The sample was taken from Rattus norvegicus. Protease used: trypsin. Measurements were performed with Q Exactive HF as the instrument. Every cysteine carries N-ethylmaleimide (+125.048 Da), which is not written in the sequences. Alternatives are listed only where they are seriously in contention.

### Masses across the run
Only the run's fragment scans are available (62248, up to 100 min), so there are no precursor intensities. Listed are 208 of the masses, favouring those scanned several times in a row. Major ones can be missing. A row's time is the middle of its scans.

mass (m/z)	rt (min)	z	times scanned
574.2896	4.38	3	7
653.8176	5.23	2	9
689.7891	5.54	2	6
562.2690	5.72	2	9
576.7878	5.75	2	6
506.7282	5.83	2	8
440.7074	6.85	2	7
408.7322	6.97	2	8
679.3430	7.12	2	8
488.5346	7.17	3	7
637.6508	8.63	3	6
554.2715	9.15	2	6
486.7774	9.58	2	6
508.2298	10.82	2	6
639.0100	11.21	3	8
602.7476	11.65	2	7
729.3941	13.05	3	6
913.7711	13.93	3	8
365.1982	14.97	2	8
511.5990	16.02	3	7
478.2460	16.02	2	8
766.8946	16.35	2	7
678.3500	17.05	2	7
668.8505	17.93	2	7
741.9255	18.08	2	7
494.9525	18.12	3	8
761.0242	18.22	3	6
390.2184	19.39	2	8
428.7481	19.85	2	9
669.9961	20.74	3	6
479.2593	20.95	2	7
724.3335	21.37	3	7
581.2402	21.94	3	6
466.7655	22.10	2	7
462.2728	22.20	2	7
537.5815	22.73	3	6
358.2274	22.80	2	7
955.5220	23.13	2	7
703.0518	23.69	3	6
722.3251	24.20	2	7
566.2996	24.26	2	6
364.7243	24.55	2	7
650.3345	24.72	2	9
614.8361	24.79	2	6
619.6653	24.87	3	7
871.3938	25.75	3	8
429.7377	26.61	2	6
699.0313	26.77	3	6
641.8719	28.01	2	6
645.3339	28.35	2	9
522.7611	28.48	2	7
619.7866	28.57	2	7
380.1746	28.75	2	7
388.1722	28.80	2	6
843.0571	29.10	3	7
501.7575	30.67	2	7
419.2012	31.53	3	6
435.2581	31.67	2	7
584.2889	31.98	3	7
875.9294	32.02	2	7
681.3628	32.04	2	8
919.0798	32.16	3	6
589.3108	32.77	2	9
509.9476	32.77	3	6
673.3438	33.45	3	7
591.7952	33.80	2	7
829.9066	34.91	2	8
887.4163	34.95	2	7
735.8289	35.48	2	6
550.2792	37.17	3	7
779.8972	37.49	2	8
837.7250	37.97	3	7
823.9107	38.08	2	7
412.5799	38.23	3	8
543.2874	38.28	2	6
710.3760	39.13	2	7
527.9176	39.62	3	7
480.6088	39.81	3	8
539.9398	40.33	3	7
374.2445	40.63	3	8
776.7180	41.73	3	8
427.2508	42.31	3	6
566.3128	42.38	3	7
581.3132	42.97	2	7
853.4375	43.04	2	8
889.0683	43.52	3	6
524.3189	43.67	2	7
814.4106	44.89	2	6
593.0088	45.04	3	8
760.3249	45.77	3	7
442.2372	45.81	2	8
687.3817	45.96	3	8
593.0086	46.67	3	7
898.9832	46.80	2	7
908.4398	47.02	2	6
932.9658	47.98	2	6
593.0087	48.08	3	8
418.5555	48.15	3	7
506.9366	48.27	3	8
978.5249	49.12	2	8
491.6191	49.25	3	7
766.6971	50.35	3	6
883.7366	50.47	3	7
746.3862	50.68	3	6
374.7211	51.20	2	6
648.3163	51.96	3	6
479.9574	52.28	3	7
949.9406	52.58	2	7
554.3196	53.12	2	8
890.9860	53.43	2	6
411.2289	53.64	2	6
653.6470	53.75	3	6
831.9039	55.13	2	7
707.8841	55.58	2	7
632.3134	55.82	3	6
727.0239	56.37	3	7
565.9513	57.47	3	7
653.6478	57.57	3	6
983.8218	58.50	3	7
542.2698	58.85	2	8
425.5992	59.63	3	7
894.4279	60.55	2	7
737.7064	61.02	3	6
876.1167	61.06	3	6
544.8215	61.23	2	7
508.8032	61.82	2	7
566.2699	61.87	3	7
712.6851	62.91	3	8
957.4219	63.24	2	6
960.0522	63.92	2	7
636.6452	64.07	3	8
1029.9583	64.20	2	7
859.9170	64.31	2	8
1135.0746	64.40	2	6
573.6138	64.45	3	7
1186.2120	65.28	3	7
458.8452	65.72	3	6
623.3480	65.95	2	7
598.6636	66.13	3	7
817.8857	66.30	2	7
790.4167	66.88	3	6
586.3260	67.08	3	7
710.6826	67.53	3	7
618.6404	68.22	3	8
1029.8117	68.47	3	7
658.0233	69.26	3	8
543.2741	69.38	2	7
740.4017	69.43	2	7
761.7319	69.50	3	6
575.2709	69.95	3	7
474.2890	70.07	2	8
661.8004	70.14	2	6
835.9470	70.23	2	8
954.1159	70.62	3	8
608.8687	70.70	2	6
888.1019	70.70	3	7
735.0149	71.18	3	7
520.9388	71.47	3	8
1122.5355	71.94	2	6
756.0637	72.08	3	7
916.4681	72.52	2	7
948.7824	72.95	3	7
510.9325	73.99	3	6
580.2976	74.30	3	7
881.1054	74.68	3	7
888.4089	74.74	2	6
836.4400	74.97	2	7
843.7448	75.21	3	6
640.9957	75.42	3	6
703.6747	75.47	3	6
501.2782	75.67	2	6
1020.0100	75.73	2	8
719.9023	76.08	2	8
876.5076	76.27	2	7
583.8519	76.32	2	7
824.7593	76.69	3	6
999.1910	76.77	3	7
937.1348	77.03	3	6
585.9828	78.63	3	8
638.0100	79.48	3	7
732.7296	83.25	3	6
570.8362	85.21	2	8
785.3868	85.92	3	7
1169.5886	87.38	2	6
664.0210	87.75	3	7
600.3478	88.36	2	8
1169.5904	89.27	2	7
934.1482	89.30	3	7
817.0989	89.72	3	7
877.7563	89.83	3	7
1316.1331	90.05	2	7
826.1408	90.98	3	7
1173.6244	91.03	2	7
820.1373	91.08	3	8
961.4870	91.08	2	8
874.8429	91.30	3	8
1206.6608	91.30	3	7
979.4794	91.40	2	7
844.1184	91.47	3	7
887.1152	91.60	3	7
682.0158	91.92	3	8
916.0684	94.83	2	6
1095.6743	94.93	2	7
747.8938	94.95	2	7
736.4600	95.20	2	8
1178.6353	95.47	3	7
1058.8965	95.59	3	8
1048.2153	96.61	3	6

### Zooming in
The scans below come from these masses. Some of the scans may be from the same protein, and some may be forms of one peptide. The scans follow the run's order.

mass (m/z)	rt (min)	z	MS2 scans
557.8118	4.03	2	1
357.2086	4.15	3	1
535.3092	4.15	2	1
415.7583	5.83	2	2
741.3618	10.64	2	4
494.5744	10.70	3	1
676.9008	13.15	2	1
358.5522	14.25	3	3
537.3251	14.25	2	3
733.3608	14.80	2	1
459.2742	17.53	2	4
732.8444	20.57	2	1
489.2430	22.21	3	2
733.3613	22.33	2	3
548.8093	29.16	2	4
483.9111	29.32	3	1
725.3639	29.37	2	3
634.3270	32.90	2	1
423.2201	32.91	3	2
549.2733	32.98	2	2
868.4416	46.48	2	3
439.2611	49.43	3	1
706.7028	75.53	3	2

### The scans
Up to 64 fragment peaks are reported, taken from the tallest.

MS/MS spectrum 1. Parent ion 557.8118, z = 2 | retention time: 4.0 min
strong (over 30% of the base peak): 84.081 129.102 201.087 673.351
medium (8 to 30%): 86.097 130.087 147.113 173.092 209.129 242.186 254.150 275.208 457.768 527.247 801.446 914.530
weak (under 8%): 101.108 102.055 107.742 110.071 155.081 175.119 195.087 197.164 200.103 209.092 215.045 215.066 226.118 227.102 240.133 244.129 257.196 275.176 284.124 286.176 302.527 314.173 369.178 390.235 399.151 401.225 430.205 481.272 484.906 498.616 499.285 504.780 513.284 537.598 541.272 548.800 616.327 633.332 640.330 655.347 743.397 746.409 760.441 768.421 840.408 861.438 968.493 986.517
Potential peptides:
  AEIKGPEDKK (prob. 0.90)
Source protein: ATP synthase F(1) complex subunit gamma, mitochondrial (Atp5f1c, P35435)
Fragment annotation:
129.10: y1-H2O
84.08: immonium K-NH3
673.35: y6
201.09: b2
147.11: y1
275.21: y2
86.10: immonium L/I
801.45: y7
242.19: internal IK
173.09: a2
130.09: y1-NH3
457.77: y8(2+)
914.53: y8
655.35: y6-H2O
840.41: b8
401.23: y7(2+)
616.33: y5
548.80: precursor-H2O(2+)
399.15: internal GPED
155.08: internal GP
257.20: y2-H2O
390.24: y3
314.17: b3
513.28: y9-H2O(2+)
244.13: internal DK
284.12: internal GPE
227.10: internal PE
499.29: b5
101.11: immonium K
102.06: immonium E
481.27: b5-H2O
209.09: internal PE-H2O
286.18: a3

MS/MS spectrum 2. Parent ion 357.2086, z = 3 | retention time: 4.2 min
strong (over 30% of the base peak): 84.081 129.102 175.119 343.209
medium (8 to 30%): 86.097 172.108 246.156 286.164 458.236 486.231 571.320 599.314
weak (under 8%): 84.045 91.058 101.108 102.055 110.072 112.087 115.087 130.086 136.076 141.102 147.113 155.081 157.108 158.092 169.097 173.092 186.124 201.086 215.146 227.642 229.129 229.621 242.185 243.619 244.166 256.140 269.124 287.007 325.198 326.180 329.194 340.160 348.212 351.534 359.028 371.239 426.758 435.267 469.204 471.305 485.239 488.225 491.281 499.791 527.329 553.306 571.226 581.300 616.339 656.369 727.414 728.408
Potential peptides:
  AERELKPAR (prob. 0.99)
Source protein: ATP synthase F(1) complex subunit gamma, mitochondrial (Atp5f1c, P35435)
Fragment annotation:
343.21: y3
84.08: immonium K-NH3
175.12: y1
172.11: y3(2+)
486.23: b4
571.32: a5
86.10: immonium L/I
599.31: b5
458.24: a4
246.16: y2
326.18: y3-NH3
727.41: b6
173.09: a2
325.20: y3-H2O
471.31: y4
499.79: y8(2+)
527.33: internal RELK
112.09: immonium R-NH3
102.06: immonium E
229.13: y2-NH3
201.09: b2
169.10: internal PA
329.19: a3
242.19: internal LK
348.21: y6-H2O(2+)
141.10: internal PA-CO
435.27: y7(2+)
426.76: y7-NH3(2+)
340.16: b3-NH3
84.05: immonium E-H2O
227.64: y4-NH3(2+)
491.28: y8-NH3(2+)
469.20: b4-NH3
351.53: precursor-NH3(3+)
101.11: immonium K
581.30: b5-H2O
158.09: y1-NH3
243.62: b4(2+)
157.11: y1-H2O

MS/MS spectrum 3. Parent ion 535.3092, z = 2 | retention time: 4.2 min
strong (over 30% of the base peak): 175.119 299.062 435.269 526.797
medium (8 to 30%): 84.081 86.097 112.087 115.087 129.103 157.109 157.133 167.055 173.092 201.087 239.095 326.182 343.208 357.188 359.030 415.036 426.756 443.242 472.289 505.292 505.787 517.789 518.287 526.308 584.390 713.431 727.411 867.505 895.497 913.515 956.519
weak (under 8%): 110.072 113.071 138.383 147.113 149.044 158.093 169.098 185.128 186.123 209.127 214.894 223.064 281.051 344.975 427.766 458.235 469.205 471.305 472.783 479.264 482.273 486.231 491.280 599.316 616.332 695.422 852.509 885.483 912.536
Same neutral mass as scan 2, at another charge and at about the same time. The peaks in common include that scan's b2, b4, b5, b6, y1, y3, y4 and y7(2+).
Potential peptides:
  AERELKPAR (prob. 0.99)
Source protein: ATP synthase F(1) complex subunit gamma, mitochondrial (Atp5f1c, P35435)
Fragment annotation:
526.80: precursor-NH3(2+)
175.12: y1
435.27: y7(2+)
343.21: y3
895.50: b8
727.41: b6
713.43: y6
867.51: a8
584.39: y5
86.10: immonium L/I
357.19: b3
84.08: immonium K-NH3
426.76: y7-NH3(2+)
112.09: immonium R-NH3
201.09: b2
173.09: a2
326.18: y3-NH3
526.31: precursor-H2O(2+)
157.11: y1-H2O
486.23: b4
471.31: y4
491.28: y8-NH3(2+)
469.21: b4-NH3
852.51: y7-NH3
599.32: b5
169.10: internal PA
695.42: y6-H2O
458.24: a4
158.09: y1-NH3

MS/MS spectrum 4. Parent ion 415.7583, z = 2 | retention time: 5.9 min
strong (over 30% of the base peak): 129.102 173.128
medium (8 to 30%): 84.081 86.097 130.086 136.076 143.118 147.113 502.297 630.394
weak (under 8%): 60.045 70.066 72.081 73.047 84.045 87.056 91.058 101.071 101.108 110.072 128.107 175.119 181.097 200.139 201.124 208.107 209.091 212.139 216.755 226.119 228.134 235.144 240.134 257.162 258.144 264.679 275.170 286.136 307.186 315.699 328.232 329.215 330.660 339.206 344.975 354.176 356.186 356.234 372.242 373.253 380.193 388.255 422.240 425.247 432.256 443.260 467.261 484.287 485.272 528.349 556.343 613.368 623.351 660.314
Potential peptides:
  SIKNIQK (prob. 0.99)
Source protein: ATP synthase F(1) complex subunit gamma, mitochondrial (Atp5f1c, P35435)
Fragment annotation:
173.13: a2
129.10: y1-H2O
84.08: immonium K-NH3
86.10: immonium L/I
630.39: y5
147.11: y1
130.09: y1-NH3
502.30: y4
201.12: b2
258.14: y2-NH3
84.05: immonium Q-NH3
315.70: y5(2+)
101.07: immonium Q
443.26: b4
388.26: y3
275.17: y2
613.37: y5-NH3
307.19: y5-NH3(2+)
257.16: y2-H2O
556.34: b5
200.14: internal NI-CO
60.05: a1
228.13: internal NI
484.29: y4-H2O
372.24: y6(2+)
101.11: immonium K
485.27: y4-NH3
87.06: immonium N
329.22: b3
528.35: a5
425.25: b4-H2O

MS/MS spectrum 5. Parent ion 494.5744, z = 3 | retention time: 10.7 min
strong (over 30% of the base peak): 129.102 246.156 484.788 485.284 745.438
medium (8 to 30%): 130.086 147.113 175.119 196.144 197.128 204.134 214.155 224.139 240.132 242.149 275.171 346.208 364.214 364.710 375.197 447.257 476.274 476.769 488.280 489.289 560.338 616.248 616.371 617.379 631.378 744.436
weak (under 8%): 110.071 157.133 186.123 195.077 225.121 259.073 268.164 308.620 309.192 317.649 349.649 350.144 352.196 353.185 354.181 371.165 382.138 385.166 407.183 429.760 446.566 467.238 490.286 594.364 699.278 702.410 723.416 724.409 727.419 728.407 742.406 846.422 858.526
Potential peptides:
  QM[Oxidation]KNDM[Oxidation]AALTAAGK (prob. 0.99)
Source protein: ATP synthase F(1) complex subunit gamma, mitochondrial (Atp5f1c, P35435)
Fragment annotation:
129.10: y1-H2O
447.26: y5
560.34: y6
204.13: y2
275.17: y3
631.38: y7
130.09: y1-NH3
147.11: y1
346.21: y4
382.14: b6-NH3(2+)
702.41: y8
186.12: y2-H2O
259.07: b2-NH3
308.62: b5-NH3(2+)

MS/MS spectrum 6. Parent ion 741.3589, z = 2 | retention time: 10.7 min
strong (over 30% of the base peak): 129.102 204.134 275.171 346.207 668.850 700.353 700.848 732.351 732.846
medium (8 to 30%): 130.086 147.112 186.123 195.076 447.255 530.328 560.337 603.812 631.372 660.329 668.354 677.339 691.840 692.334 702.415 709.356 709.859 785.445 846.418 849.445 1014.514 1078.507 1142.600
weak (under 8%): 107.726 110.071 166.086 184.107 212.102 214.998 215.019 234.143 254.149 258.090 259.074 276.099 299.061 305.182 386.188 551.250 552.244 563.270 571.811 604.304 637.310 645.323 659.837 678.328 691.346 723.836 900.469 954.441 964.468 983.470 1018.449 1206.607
Same neutral mass as scan 5, at another charge and at about the same time. Shared peaks include scan 5's y1, y2, y3, y4, y5, y6, y7 and y8.
Potential peptides:
  QM[Oxidation]KNDM[Oxidation]AALTAAGK (prob. 0.99)
Source protein: ATP synthase F(1) complex subunit gamma, mitochondrial (Atp5f1c, P35435)
Fragment annotation:
129.10: y1-H2O
732.85: precursor-NH3(2+)
204.13: y2
275.17: y3
732.35: precursor-H2O(2+)
346.21: y4
447.26: y5
147.11: y1
677.34: y13(2+)
709.86: precursor-CH4SO(2+) iso1
560.34: y6
603.81: y12(2+)
702.42: y8
130.09: y1-NH3
709.36: precursor-CH4SO(2+)
1078.51: y11
186.12: y2-H2O
849.45: y9
785.45: y9-CH4SO
1014.51: y11-CH4SO
631.37: y7
258.09: b2-H2O
645.32: y13-CH4SO(2+)
571.81: y12-CH4SO(2+)
276.10: b2
1206.61: y12
212.10: b2-CH4SO
964.47: y10
259.07: b2-NH3
1018.45: b9-NH3
386.19: b3-H2O

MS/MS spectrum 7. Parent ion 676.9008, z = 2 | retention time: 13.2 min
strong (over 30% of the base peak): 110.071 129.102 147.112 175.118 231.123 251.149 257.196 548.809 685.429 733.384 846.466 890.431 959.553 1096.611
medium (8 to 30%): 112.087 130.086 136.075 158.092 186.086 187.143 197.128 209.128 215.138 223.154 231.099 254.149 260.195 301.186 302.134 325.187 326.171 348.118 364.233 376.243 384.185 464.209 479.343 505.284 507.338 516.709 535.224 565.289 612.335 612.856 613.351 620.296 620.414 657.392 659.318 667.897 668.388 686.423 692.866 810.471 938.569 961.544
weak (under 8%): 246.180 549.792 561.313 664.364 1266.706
Potential peptides:
  KKHLIIGVSSDR (prob. 0.90)
Source protein: ATP synthase F(1) complex subunit gamma, mitochondrial (Atp5f1c, P35435)
Fragment annotation:
846.47: y8
548.81: y10(2+)
175.12: y1
959.55: y9
733.38: y7
251.15: internal HL
1096.61: y10
257.20: b2
110.07: immonium H
620.30: y6
158.09: y1-NH3
376.24: b3-H2O
364.23: internal HLI
667.90: precursor-H2O(2+)
223.15: internal HL-CO
112.09: immonium R-NH3
507.34: b4
612.86: y11(2+)
464.21: y4
668.39: precursor-NH3(2+)
479.34: a4

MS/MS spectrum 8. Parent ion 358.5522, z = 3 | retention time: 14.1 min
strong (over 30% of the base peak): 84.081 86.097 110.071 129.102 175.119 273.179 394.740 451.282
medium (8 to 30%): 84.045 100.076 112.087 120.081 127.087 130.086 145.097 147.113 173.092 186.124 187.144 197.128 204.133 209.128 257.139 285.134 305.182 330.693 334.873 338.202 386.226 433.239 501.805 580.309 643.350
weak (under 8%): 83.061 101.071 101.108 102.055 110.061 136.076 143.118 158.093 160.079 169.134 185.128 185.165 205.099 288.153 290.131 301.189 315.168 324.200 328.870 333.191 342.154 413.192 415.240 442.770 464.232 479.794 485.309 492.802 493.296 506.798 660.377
Potential peptides:
  ATLKDITRR (prob. 0.99)
Source protein: ATP synthase F(1) complex subunit gamma, mitochondrial (Atp5f1c, P35435)
Fragment annotation:
394.74: y6(2+)
84.08: immonium K-NH3
451.28: y7(2+)
273.18: y4(2+)
175.12: y1
86.10: immonium L/I
145.10: a2
501.81: y8(2+)
330.69: y5(2+)
334.87: y8(3+)
173.09: b2
386.23: y6-NH3(2+)
643.35: y5-NH3
112.09: immonium R-NH3
415.24: y3-NH3
492.80: y8-H2O(2+)
301.19: y7(3+)
660.38: y5
442.77: y7-NH3(2+)
493.30: y8-NH3(2+)
101.11: immonium K
158.09: y1-NH3

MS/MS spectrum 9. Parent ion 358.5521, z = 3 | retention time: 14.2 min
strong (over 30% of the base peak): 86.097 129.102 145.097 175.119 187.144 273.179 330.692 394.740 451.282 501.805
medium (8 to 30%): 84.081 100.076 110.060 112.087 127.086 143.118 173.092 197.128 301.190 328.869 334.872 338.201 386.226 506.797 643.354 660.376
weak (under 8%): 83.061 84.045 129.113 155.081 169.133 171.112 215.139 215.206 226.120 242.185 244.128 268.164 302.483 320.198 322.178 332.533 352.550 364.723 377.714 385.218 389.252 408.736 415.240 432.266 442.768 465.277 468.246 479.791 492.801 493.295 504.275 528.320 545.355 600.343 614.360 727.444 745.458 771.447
The same precursor as scan 8 and at about the same time. Shared peaks include scan 8's y4(2+), y5, y5(2+), y6(2+), y7(2+), y7(3+), y8(2+) and y8(3+).
Potential peptides:
  ATLKDITRR (prob. 0.99)
Source protein: ATP synthase F(1) complex subunit gamma, mitochondrial (Atp5f1c, P35435)
Fragment annotation:
394.74: y6(2+)
451.28: y7(2+)
273.18: y4(2+)
175.12: y1
145.10: a2
86.10: immonium L/I
501.81: y8(2+)
187.14: internal TL-CO
330.69: y5(2+)
334.87: y8(3+)
173.09: b2
386.23: y6-NH3(2+)
84.08: immonium K-NH3
643.35: y5-NH3
197.13: internal TL-H2O
112.09: immonium R-NH3
660.38: y5
301.19: y7(3+)
492.80: y8-H2O(2+)
442.77: y7-NH3(2+)
493.30: y8-NH3(2+)
415.24: y3-NH3
432.27: y3
322.18: y5-NH3(2+)
528.32: y4-NH3
242.19: internal LK
545.36: y4
155.08: b2-H2O
129.11: immonium R
352.55: precursor-H2O(3+)
771.45: y6-NH3
268.16: b3-H2O
244.13: internal KD
215.14: internal TL

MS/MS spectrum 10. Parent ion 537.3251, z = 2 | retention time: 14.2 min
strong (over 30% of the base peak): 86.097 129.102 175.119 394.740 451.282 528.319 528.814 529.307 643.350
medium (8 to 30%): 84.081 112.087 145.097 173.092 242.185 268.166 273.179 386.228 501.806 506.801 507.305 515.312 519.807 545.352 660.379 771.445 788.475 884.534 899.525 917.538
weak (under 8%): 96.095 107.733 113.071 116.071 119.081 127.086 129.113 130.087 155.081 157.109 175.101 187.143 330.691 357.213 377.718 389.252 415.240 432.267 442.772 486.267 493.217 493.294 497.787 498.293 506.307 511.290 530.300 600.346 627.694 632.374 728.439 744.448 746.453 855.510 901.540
Same neutral mass as scan 8, at another charge and at about the same time. The peaks in common include that scan's b2, y1, y4(2+), y5, y5(2+), y6(2+), y7(2+) and y8(2+).
Potential peptides:
  ATLKDITRR (prob. 0.99)
Source protein: ATP synthase F(1) complex subunit gamma, mitochondrial (Atp5f1c, P35435)
Fragment annotation:
175.12: y1
528.81: precursor-NH3(2+)
528.32: precursor-H2O(2+)
86.10: immonium L/I
643.35: y5-NH3
451.28: y7(2+)
394.74: y6(2+)
545.35: y4
173.09: b2
660.38: y5
899.53: b8
268.17: b3-H2O
771.45: y6-NH3
112.09: immonium R-NH3
501.81: y8(2+)
273.18: y4(2+)
145.10: a2
242.19: internal LK
386.23: y6-NH3(2+)
788.48: y6
84.08: immonium K-NH3
884.53: y7-NH3
129.11: immonium R
493.29: y8-NH3(2+)
415.24: y3-NH3
511.29: b5-H2O
432.27: y3
330.69: y5(2+)
442.77: y7-NH3(2+)
486.27: internal DITR
157.11: y1-H2O
357.21: internal LKD
155.08: b2-H2O

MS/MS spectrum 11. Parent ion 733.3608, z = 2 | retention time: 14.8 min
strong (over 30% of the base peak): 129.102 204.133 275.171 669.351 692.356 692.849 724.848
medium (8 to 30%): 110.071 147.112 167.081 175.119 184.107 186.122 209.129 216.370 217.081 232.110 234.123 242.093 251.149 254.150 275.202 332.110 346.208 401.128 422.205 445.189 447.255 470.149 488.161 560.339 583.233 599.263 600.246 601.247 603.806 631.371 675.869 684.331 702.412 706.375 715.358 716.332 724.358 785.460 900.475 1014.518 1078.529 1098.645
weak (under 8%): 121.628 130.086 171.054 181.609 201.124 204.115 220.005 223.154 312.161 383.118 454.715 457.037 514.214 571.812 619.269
Compared with scan 5, this peptide measures about 15.99 Da lighter. The peaks in common include scan 5's y1, y2, y3, y4, y5, y6, y7 and y8.
Potential peptides:
  QMKNDM[Oxidation]AALTAAGK (prob. 0.99)
Source protein: ATP synthase F(1) complex subunit gamma, mitochondrial (Atp5f1c, P35435)
Fragment annotation:
129.10: y1-H2O
724.85: precursor-NH3(2+)
204.13: y2
275.17: y3
724.36: precursor-H2O(2+)
147.11: y1
447.26: y5
346.21: y4
1014.52: y11-CH4SO
603.81: y12(2+)
232.11: a2
186.12: y2-H2O
702.41: y8
631.37: y7
242.09: b2-H2O
560.34: y6
599.26: b5-H2O
600.25: b5-NH3
900.48: y10-CH4SO
130.09: y1-NH3
571.81: y12-CH4SO(2+)

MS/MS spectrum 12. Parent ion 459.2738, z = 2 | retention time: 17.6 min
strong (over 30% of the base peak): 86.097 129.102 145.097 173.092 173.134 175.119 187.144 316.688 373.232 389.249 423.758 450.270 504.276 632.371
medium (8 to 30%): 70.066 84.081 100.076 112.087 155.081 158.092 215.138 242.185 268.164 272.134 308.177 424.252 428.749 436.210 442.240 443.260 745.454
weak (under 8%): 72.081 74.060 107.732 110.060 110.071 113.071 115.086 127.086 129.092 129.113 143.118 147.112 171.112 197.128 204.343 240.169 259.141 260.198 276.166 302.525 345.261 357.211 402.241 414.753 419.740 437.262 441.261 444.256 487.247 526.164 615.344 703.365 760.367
Relative to scan 9, this peptide measures about 156.10 Da lighter. Shared peaks include that scan's b2 and y1. Moved by the same mass, divided by the ion's charge: that scan's y3 to 276.17 (y2 here), y4 to 389.25 (y3 here), y5 to 504.28 (y4 here), y6(2+) to 316.69 (y5(2+) here), y7(2+) to 373.23 (y6(2+) here).
Potential peptides:
  ATLKDITR (prob. 0.99)
Source protein: ATP synthase F(1) complex subunit gamma, mitochondrial (Atp5f1c, P35435)
Fragment annotation:
86.10: immonium L/I
504.28: y4
632.37: y5
175.12: y1
145.10: a2
389.25: y3
173.09: b2
450.27: precursor-H2O(2+)
316.69: y5(2+)
373.23: y6(2+)
187.14: internal TL-CO
423.76: y7(2+)
745.45: y6
84.08: immonium K-NH3
268.16: b3-H2O
112.09: immonium R-NH3
158.09: y1-NH3
242.19: internal LK
308.18: y5-NH3(2+)
155.08: b2-H2O
215.14: internal TL
276.17: y2
129.11: immonium R
414.75: y7-H2O(2+)
259.14: y2-NH3
74.06: immonium T
615.34: y5-NH3
197.13: internal TL-H2O
357.21: internal LKD
487.25: y4-NH3

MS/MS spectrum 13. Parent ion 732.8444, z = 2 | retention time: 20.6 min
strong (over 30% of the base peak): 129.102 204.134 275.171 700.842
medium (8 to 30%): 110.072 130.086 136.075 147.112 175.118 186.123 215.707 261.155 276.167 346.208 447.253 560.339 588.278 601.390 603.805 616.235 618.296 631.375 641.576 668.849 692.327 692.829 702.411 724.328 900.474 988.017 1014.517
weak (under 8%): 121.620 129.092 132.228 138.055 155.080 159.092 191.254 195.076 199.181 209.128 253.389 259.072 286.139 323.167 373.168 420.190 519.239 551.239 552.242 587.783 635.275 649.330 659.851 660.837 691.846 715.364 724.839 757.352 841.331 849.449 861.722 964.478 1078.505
Against scan 11, this peptide measures about 1.03 Da lighter. The peaks in common include scan 11's y2, y3, y4, y5, y6, y7, y8 and y12(2+).
Potential peptides:
  [Gln->pyro-Glu]-QM[Oxidation]KNDM[Oxidation]AALTAAGK (prob. 0.99)
Source protein: ATP synthase F(1) complex subunit gamma, mitochondrial (Atp5f1c, P35435)
Fragment annotation:
129.10: y1-H2O
700.84: precursor-CH4SO(2+)
204.13: y2
275.17: y3
447.25: y5
147.11: y1
346.21: y4
560.34: y6
186.12: y2-H2O
631.38: y7
130.09: y1-NH3
603.81: y12(2+)
702.41: y8
900.47: y10-CH4SO
1014.52: y11-CH4SO
616.24: b5
724.33: precursor-NH3(2+)
1078.51: y11
552.24: b5-CH4SO
964.48: y10
849.45: y9
195.08: b2-CH4SO
551.24: b10-H2O(2+)
259.07: b2

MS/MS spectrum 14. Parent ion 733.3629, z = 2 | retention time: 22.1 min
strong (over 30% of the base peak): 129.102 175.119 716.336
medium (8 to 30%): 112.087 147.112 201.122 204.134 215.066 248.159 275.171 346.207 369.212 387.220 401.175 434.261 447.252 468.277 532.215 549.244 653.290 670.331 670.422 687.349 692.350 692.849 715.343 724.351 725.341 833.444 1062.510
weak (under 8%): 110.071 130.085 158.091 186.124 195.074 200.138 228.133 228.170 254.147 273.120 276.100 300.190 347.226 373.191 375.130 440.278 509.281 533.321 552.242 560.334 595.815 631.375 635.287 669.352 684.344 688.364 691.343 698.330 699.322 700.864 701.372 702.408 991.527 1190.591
Same precursor as scan 11, but 7 min later. A modification may sit on another residue here, which would move the fragments between the two sites. Shared peaks include scan 11's y1, y2, y3, y4, y5, y6, y7 and y8.
Potential peptides:
  QM[Oxidation]KNDMAALTAAGK (prob. 0.99)
Source protein: ATP synthase F(1) complex subunit gamma, mitochondrial (Atp5f1c, P35435)
Fragment annotation:
129.10: y1-H2O
724.35: precursor-H2O(2+)
204.13: y2
147.11: y1
275.17: y3
833.44: y9
447.25: y5
1062.51: y11
346.21: y4
702.41: y8
595.82: y12(2+)
631.38: y7
276.10: b2
552.24: b10-NH3(2+)
560.33: y6
130.09: y1-NH3
186.12: y2-H2O

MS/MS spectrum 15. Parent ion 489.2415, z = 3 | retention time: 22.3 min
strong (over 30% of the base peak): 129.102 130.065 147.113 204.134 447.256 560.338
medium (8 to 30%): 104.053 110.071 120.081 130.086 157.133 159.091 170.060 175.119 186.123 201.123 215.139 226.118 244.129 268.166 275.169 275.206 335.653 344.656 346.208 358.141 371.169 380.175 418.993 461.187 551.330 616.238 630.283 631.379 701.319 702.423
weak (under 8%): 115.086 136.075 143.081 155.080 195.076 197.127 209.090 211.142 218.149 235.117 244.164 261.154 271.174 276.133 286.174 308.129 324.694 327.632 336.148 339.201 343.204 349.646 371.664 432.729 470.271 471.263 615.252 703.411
Same neutral mass as scan 11, in a different charge state, but 8 min later. A modification may sit on another residue here, which would move the fragments between the two sites. Recurring here: scan 11's y1, y2, y3, y4, y5, y6, y7 and y8.
Potential peptides:
  QM[Oxidation]KNDMAALTAAGK (prob. 0.80)
  QMKNDM[Oxidation]AALTAAGK (prob. 0.15)
The site of the modification is ambiguous.
Source protein: ATP synthase F(1) complex subunit gamma, mitochondrial (Atp5f1c, P35435)
Fragment annotation (top candidate):
129.10: y1-H2O
447.26: y5
147.11: y1
204.13: y2
560.34: y6
631.38: y7
275.17: y3
346.21: y4
616.24: b5-NH3
702.42: y8
104.05: immonium M
130.09: y1-NH3
186.12: y2-H2O
268.17: internal ALT-H2O
226.12: internal TAA-H2O
244.13: internal TAA
615.25: b5-H2O
286.17: internal ALT
308.13: b5-H2O(2+)

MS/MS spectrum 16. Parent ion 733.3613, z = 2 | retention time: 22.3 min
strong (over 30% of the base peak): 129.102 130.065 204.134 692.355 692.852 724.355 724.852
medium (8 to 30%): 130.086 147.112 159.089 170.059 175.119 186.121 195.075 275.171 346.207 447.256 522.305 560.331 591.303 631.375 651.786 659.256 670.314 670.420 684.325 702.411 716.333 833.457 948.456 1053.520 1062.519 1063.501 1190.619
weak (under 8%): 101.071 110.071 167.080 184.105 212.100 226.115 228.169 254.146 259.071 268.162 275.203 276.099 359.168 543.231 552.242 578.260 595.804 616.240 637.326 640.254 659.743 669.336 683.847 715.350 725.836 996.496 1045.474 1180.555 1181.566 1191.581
Same precursor as scan 11, but 8 min later. A modification may sit on another residue here, which would move the fragments between the two sites. Shared peaks include scan 11's y1, y2, y3, y4, y5, y6, y7 and y8.
Potential peptides:
  QM[Oxidation]KNDMAALTAAGK (prob. 0.99)
Source protein: ATP synthase F(1) complex subunit gamma, mitochondrial (Atp5f1c, P35435)
Fragment annotation:
129.10: y1-H2O
724.85: precursor-NH3(2+)
204.13: y2
724.36: precursor-H2O(2+)
275.17: y3
147.11: y1
447.26: y5
346.21: y4
833.46: y9
1190.62: y12
702.41: y8
1062.52: y11
631.38: y7
130.09: y1-NH3
186.12: y2-H2O
560.33: y6
651.79: b13-NH3(2+)
595.80: y12(2+)
552.24: b10-NH3(2+)
616.24: b5-NH3
276.10: b2
637.33: y13-CH4SO(2+)
669.34: y13(2+)
101.07: a1
259.07: b2-NH3

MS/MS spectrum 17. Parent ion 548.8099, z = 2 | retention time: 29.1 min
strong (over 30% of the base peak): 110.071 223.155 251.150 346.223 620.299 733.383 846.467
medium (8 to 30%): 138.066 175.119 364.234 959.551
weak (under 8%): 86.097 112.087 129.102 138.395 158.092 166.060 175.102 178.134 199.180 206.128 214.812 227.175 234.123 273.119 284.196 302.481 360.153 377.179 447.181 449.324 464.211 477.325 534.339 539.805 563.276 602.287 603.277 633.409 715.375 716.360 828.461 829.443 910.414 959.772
Relative to scan 7, this peptide measures about 256.18 Da lighter. The peaks in common include scan 7's y1, y4, y6, y7, y8 and y9. Shifted by that mass: scan 7's b4 to 251.15 (b2 here).
Potential peptides:
  HLIIGVSSDR (prob. 0.99)
Source protein: ATP synthase F(1) complex subunit gamma, mitochondrial (Atp5f1c, P35435)
Fragment annotation:
251.15: b2
846.47: y8
223.16: a2
110.07: immonium H
733.38: y7
346.22: b3-H2O
620.30: y6
175.12: y1
959.55: y9
364.23: b3
86.10: immonium L/I
539.81: precursor-H2O(2+)
464.21: y4
199.18: internal LI-CO
447.18: y4-NH3
828.46: y8-H2O
563.28: y5
829.44: y8-NH3
273.12: y2-NH3
227.18: internal LI
112.09: immonium R-NH3
534.34: b5
603.28: y6-NH3
158.09: y1-NH3
715.38: y7-H2O
716.36: y7-NH3
377.18: y3
360.15: y3-NH3
284.20: internal IIG
633.41: b6
602.29: y6-H2O

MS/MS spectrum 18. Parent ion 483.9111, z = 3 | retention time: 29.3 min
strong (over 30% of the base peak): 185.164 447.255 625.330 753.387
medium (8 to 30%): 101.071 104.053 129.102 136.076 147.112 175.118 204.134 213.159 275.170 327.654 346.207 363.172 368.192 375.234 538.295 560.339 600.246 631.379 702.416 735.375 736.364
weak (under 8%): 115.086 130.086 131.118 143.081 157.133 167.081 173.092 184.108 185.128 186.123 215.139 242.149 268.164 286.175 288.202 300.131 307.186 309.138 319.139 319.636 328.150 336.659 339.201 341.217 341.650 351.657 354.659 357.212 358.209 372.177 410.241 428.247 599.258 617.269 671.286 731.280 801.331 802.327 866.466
Relative to scan 11, this peptide measures about 16.00 Da lighter. Shared peaks include scan 11's y1, y2, y3, y4, y5, y6, y7 and y8.
Potential peptides:
  QMKNDMAALTAAGK (prob. 0.99)
Source protein: ATP synthase F(1) complex subunit gamma, mitochondrial (Atp5f1c, P35435)
Fragment annotation:
447.26: y5
275.17: y3
204.13: y2
560.34: y6
631.38: y7
129.10: y1-H2O
600.25: b5-NH3
346.21: y4
104.05: immonium M
101.07: a1
702.42: y8
147.11: y1
300.13: b5-H2O(2+)
599.26: b5-H2O
186.12: y2-H2O
617.27: b5
268.16: internal ALT-H2O
731.28: b6-NH3
286.18: internal ALT
130.09: y1-NH3
802.33: b7-NH3
357.21: internal AALT
801.33: b7-H2O
307.19: y7-H2O(2+)
309.14: b5(2+)

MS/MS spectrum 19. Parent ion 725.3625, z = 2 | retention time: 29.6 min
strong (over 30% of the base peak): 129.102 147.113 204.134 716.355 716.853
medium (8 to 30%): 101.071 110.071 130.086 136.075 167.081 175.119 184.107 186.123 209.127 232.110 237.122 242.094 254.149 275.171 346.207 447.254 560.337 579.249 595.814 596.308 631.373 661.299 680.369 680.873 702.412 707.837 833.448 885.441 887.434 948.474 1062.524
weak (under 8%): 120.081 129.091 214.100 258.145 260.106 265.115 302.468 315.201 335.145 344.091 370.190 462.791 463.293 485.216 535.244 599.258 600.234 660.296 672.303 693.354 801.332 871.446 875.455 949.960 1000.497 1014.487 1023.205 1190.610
The same neutral mass as scan 18, at another charge and at about the same time. Shared peaks include that scan's y1, y2, y3, y4, y5, y6, y7 and y8.
Potential peptides:
  QMKNDMAALTAAGK (prob. 0.99)
Source protein: ATP synthase F(1) complex subunit gamma, mitochondrial (Atp5f1c, P35435)
Fragment annotation:
129.10: y1-H2O
716.85: precursor-NH3(2+)
716.36: precursor-H2O(2+)
204.13: y2
147.11: y1
275.17: y3
1062.52: y11
346.21: y4
447.25: y5
595.81: y12(2+)
702.41: y8
948.47: y10
242.09: b2-H2O
130.09: y1-NH3
631.37: y7
232.11: a2
186.12: y2-H2O
833.45: y9
101.07: a1
560.34: y6
1190.61: y12
260.11: b2
258.15: y3-NH3
801.33: b7-H2O
600.23: b5-NH3
370.19: b3-H2O
599.26: b5-H2O
485.22: b4-NH3

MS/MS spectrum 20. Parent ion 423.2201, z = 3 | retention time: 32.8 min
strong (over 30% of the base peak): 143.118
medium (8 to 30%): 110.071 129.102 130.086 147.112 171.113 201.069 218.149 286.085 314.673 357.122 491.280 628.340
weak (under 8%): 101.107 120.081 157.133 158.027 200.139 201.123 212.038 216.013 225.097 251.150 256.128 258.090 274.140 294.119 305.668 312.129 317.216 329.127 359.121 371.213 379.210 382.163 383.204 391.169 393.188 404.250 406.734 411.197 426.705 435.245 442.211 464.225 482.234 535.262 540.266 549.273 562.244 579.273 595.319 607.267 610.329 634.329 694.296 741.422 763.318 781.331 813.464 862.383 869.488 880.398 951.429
Potential peptides:
  GLCGAIHSSVAK (prob. 0.99)
Source protein: ATP synthase F(1) complex subunit gamma, mitochondrial (Atp5f1c, P35435)
Fragment annotation:
143.12: a2
357.12: internal CGA
129.10: y1-H2O
147.11: y1
286.09: internal CG
130.09: y1-NH3
628.34: y6
110.07: immonium H
218.15: y2
491.28: y5
171.11: b2
314.67: y6(2+)
435.25: y9(2+)
549.27: y10(2+)
258.09: internal CG-CO
741.42: y7
225.10: internal HS
371.21: y7(2+)
404.25: y4
200.14: y2-H2O
634.33: precursor(2+)
411.20: internal HSSV
201.12: y2-NH3
610.33: y6-H2O
251.15: internal IH
540.27: y10-H2O(2+)
869.49: y9
256.13: internal SSV-H2O
379.21: internal GAIH
294.12: internal HSS-H2O
951.43: b9
305.67: y6-H2O(2+)
317.22: y3
406.73: y8(2+)
274.14: internal SSV
101.11: immonium K
312.13: internal HSS

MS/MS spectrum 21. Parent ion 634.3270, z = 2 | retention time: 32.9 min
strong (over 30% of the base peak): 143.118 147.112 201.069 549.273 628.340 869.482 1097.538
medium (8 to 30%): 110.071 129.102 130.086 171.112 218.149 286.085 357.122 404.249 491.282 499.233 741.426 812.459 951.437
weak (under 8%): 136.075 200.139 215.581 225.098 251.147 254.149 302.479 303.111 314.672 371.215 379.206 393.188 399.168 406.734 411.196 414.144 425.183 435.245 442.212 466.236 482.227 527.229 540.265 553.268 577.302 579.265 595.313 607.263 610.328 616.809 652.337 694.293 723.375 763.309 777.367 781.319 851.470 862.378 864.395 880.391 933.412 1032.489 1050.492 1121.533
Same neutral mass as scan 20, at another charge and at about the same time. Recurring here: that scan's y6, y6(2+), y7, y7(2+), y8(2+), y9, y9(2+) and y10(2+).
Potential peptides:
  GLCGAIHSSVAK (prob. 0.99)
Source protein: ATP synthase F(1) complex subunit gamma, mitochondrial (Atp5f1c, P35435)
Fragment annotation:
143.12: a2
549.27: y10(2+)
869.48: y9
628.34: y6
147.11: y1
1097.54: y10
129.10: y1-H2O
218.15: y2
491.28: y5
357.12: internal CGA
741.43: y7
171.11: b2
130.09: y1-NH3
286.09: internal CG
499.23: a5
951.44: b9
404.25: y4
110.07: immonium H
812.46: y8
527.23: b5
399.17: b3
435.25: y9(2+)
610.33: y6-H2O
200.14: y2-H2O
225.10: internal HS
777.37: b7
379.21: internal GAIH
540.27: y10-H2O(2+)
1121.53: b11
371.22: y7(2+)
864.40: b8
411.20: internal HSSV
406.73: y8(2+)
851.47: y9-H2O
314.67: y6(2+)
1050.49: b10
1032.49: b10-H2O

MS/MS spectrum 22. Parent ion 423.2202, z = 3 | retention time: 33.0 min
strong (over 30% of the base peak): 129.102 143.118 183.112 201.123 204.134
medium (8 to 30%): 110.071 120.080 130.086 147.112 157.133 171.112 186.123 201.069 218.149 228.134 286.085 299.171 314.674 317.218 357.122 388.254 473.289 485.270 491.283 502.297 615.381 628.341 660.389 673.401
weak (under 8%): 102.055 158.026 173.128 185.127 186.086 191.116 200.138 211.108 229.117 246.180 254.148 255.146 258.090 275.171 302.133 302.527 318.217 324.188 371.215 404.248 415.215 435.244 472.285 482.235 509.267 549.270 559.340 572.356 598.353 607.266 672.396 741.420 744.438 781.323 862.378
Same precursor as scan 20 and at about the same time. Shared peaks include that scan's y4, y5, y6, y6(2+), y7, y7(2+), y9(2+) and y10(2+).
Potential peptides:
  GLCGAIHSSVAK (prob. 0.99)
Source protein: ATP synthase F(1) complex subunit gamma, mitochondrial (Atp5f1c, P35435)
Fragment annotation:
143.12: a2
201.12: y2-NH3
129.10: y1-H2O
147.11: y1
357.12: internal CGA
628.34: y6
171.11: b2
317.22: y3
130.09: y1-NH3
110.07: immonium H
491.28: y5
218.15: y2
314.67: y6(2+)
435.24: y9(2+)
549.27: y10(2+)
200.14: y2-H2O
741.42: y7
371.22: y7(2+)
404.25: y4

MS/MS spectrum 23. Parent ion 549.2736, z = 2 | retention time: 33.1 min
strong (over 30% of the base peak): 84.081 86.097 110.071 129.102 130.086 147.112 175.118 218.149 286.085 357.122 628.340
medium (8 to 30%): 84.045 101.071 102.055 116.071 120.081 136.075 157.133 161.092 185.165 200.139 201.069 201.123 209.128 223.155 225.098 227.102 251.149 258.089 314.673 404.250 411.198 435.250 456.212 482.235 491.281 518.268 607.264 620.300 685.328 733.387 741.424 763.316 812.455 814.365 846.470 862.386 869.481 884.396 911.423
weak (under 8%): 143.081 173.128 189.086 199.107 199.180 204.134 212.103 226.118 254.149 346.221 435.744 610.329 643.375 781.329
Against scan 20, this peptide measures about 170.11 Da lighter. Recurring here: scan 20's y1, y2, y4, y5, y6, y6(2+), y7 and y9. Shifted by that mass: that scan's b9 to 781.33 (b7 here).
Potential peptides:
  CGAIHSSVAK (prob. 0.99)
Source protein: ATP synthase F(1) complex subunit gamma, mitochondrial (Atp5f1c, P35435)
Fragment annotation:
86.10: immonium L/I
129.10: y1-H2O
357.12: b3
147.11: y1
84.08: immonium K-NH3
110.07: immonium H
628.34: y6
286.09: b2
130.09: y1-NH3
218.15: y2
491.28: y5
201.07: a1
251.15: internal IH
314.67: y6(2+)
200.14: y2-H2O
223.16: internal IH-CO
258.09: a2
741.42: y7
404.25: y4
201.12: y2-NH3
763.32: b7-H2O
607.26: b5
862.39: b8-H2O
225.10: internal HS
812.46: y8
411.20: internal HSSV
869.48: y9
610.33: y6-H2O
781.33: b7

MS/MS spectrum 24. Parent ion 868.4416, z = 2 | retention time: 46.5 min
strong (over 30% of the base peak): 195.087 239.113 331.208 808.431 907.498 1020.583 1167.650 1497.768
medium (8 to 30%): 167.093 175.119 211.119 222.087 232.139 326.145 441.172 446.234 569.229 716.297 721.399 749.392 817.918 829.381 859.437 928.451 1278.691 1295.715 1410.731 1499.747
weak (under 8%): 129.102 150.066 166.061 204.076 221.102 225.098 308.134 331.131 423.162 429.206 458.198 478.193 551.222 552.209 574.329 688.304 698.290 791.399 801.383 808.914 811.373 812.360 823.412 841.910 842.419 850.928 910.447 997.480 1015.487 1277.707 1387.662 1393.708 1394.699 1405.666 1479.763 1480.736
Potential peptides:
  THSDQFLVSFKDVGR (prob. 0.99)
Source protein: ATP synthase F(1) complex subunit gamma, mitochondrial (Atp5f1c, P35435)
Fragment annotation:
239.11: b2
1497.77: y13
331.21: y3
808.43: y7
907.50: y8
1020.58: y9
1167.65: y10
1410.73: y12
1295.72: y11
829.38: b7
716.30: b6
441.17: b4
817.92: y14(2+)
326.15: b3
859.44: precursor-H2O(2+)
928.45: b8
446.23: y4
569.23: b5
721.40: y6
232.14: y2
749.39: y13(2+)
211.12: a2
175.12: y1
1278.69: y11-NH3
574.33: y5
1479.76: y13-H2O
1405.67: b12
1480.74: y13-NH3
225.10: internal HS
698.29: b6-H2O
811.37: b7-H2O
808.91: y14-H2O(2+)
423.16: b4-H2O
221.10: b2-H2O
308.13: b3-H2O
688.30: a6
1015.49: b9
801.38: a7
478.19: internal SDQF
1277.71: y11-H2O
551.22: b5-H2O
791.40: y7-NH3
1387.66: b12-H2O
997.48: b9-H2O
1394.70: y12-NH3 iso1
812.36: b7-NH3
910.45: b8-H2O
429.21: y4-NH3
1393.71: y12-NH3
552.21: b5-NH3

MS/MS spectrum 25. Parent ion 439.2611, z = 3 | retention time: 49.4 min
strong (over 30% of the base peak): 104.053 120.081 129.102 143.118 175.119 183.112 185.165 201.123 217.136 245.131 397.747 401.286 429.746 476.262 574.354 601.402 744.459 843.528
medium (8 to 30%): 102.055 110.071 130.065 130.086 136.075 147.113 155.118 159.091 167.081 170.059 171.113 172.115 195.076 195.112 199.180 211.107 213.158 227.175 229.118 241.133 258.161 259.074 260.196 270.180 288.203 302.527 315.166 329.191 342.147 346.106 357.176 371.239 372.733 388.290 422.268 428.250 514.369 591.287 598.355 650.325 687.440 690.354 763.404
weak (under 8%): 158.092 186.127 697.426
Potential peptides:
  EVMIVGIGEKIK (prob. 0.99)
Source protein: ATP synthase F(1) complex subunit gamma, mitochondrial (Atp5f1c, P35435)
Fragment annotation:
744.46: y7
104.05: immonium M
201.12: a2
129.10: y1-H2O
574.35: y5
843.53: y8
147.11: y1
422.27: y8(2+)
428.25: internal IGEK
372.73: y7(2+)
102.06: a1
229.12: b2
388.29: y3
130.09: y1-NH3
211.11: b2-H2O
342.15: b3-H2O
315.17: internal GEK
357.18: internal GIGE
260.20: y2
270.18: internal IVG
687.44: y6

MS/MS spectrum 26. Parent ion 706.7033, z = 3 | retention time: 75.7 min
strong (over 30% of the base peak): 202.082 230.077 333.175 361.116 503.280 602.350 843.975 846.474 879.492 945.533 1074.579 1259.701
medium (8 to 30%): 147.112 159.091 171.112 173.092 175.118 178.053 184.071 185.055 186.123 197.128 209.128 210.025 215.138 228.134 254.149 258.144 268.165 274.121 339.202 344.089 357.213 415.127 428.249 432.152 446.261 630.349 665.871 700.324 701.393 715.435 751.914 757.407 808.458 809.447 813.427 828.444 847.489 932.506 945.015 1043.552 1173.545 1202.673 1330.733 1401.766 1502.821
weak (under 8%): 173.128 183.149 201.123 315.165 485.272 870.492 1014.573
Potential peptides:
  NDMAALTAAGKEVMIVGIGEK (prob. 0.99)
Source protein: ATP synthase F(1) complex subunit gamma, mitochondrial (Atp5f1c, P35435)
Fragment annotation:
230.08: b2
879.49: y18(2+)
503.28: y5
361.12: b3
333.18: y3
602.35: y6
846.47: y8
202.08: a2
945.53: y9
843.98: y17(2+)
1259.70: y12
1074.58: y10
751.91: y15(2+)
808.46: y16(2+)
715.44: y7
1330.73: y13
147.11: y1
701.39: y14(2+)
344.09: b3-NH3
274.12: internal MAA
945.02: y19(2+)
432.15: b4
186.12: internal GK
228.13: internal GIG
1401.77: y14
415.13: b4-NH3
1502.82: y15
630.35: y12(2+)
171.11: internal GI
339.20: internal KEV-H2O
1173.55: b12
1202.67: y11
357.21: internal KEV
197.13: internal LT-H2O
215.14: internal LT
665.87: y13(2+)
258.14: y2-H2O
428.25: y4-H2O
446.26: y4
173.09: internal TA
315.17: y3-H2O
485.27: y5-H2O
870.49: y18-H2O(2+)

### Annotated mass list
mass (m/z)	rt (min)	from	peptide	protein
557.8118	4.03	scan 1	AEIKGPEDKK	Atp5f1c
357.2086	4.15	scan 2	AERELKPAR	Atp5f1c
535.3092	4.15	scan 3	AERELKPAR	Atp5f1c
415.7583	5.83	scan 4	SIKNIQK	Atp5f1c
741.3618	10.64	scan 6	QM[Oxidation]KNDM[Oxidation]AALTAAGK	Atp5f1c
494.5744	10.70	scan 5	QM[Oxidation]KNDM[Oxidation]AALTAAGK	Atp5f1c
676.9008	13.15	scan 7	KKHLIIGVSSDR	Atp5f1c
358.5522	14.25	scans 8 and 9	ATLKDITRR	Atp5f1c
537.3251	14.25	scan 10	ATLKDITRR	Atp5f1c
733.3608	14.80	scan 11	QMKNDM[Oxidation]AALTAAGK	Atp5f1c
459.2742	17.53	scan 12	ATLKDITR	Atp5f1c
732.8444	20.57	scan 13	[Gln->pyro-Glu]-QM[Oxidation]KNDM[Oxidation]AALTAAGK	Atp5f1c
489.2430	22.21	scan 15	QM[Oxidation]KNDMAALTAAGK (site uncertain)	Atp5f1c
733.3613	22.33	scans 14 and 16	QM[Oxidation]KNDMAALTAAGK	Atp5f1c
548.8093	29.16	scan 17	HLIIGVSSDR	Atp5f1c
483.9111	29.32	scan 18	QMKNDMAALTAAGK	Atp5f1c
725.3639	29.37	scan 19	QMKNDMAALTAAGK	Atp5f1c
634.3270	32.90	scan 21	GLCGAIHSSVAK	Atp5f1c
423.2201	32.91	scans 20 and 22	GLCGAIHSSVAK	Atp5f1c
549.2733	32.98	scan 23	CGAIHSSVAK	Atp5f1c
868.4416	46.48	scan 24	THSDQFLVSFKDVGR	Atp5f1c
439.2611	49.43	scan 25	EVMIVGIGEKIK	Atp5f1c
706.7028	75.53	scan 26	NDMAALTAAGKEVMIVGIGEK	Atp5f1c

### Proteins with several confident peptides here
- Scans 1, 2, 3, 4, 5, 6, 7, 8, 9, 10, 11, 12, 13, 14, 15, 16, 17, 18, 19, 20, 21, 22, 23, 24, 25 and 26: 13 peptides of ATP synthase F(1) complex subunit gamma, mitochondrial (Atp5f1c, P35435). These scans cover residues 1-9, 12-18, 34-42, 55-113 and 119-133 of its 273 residues.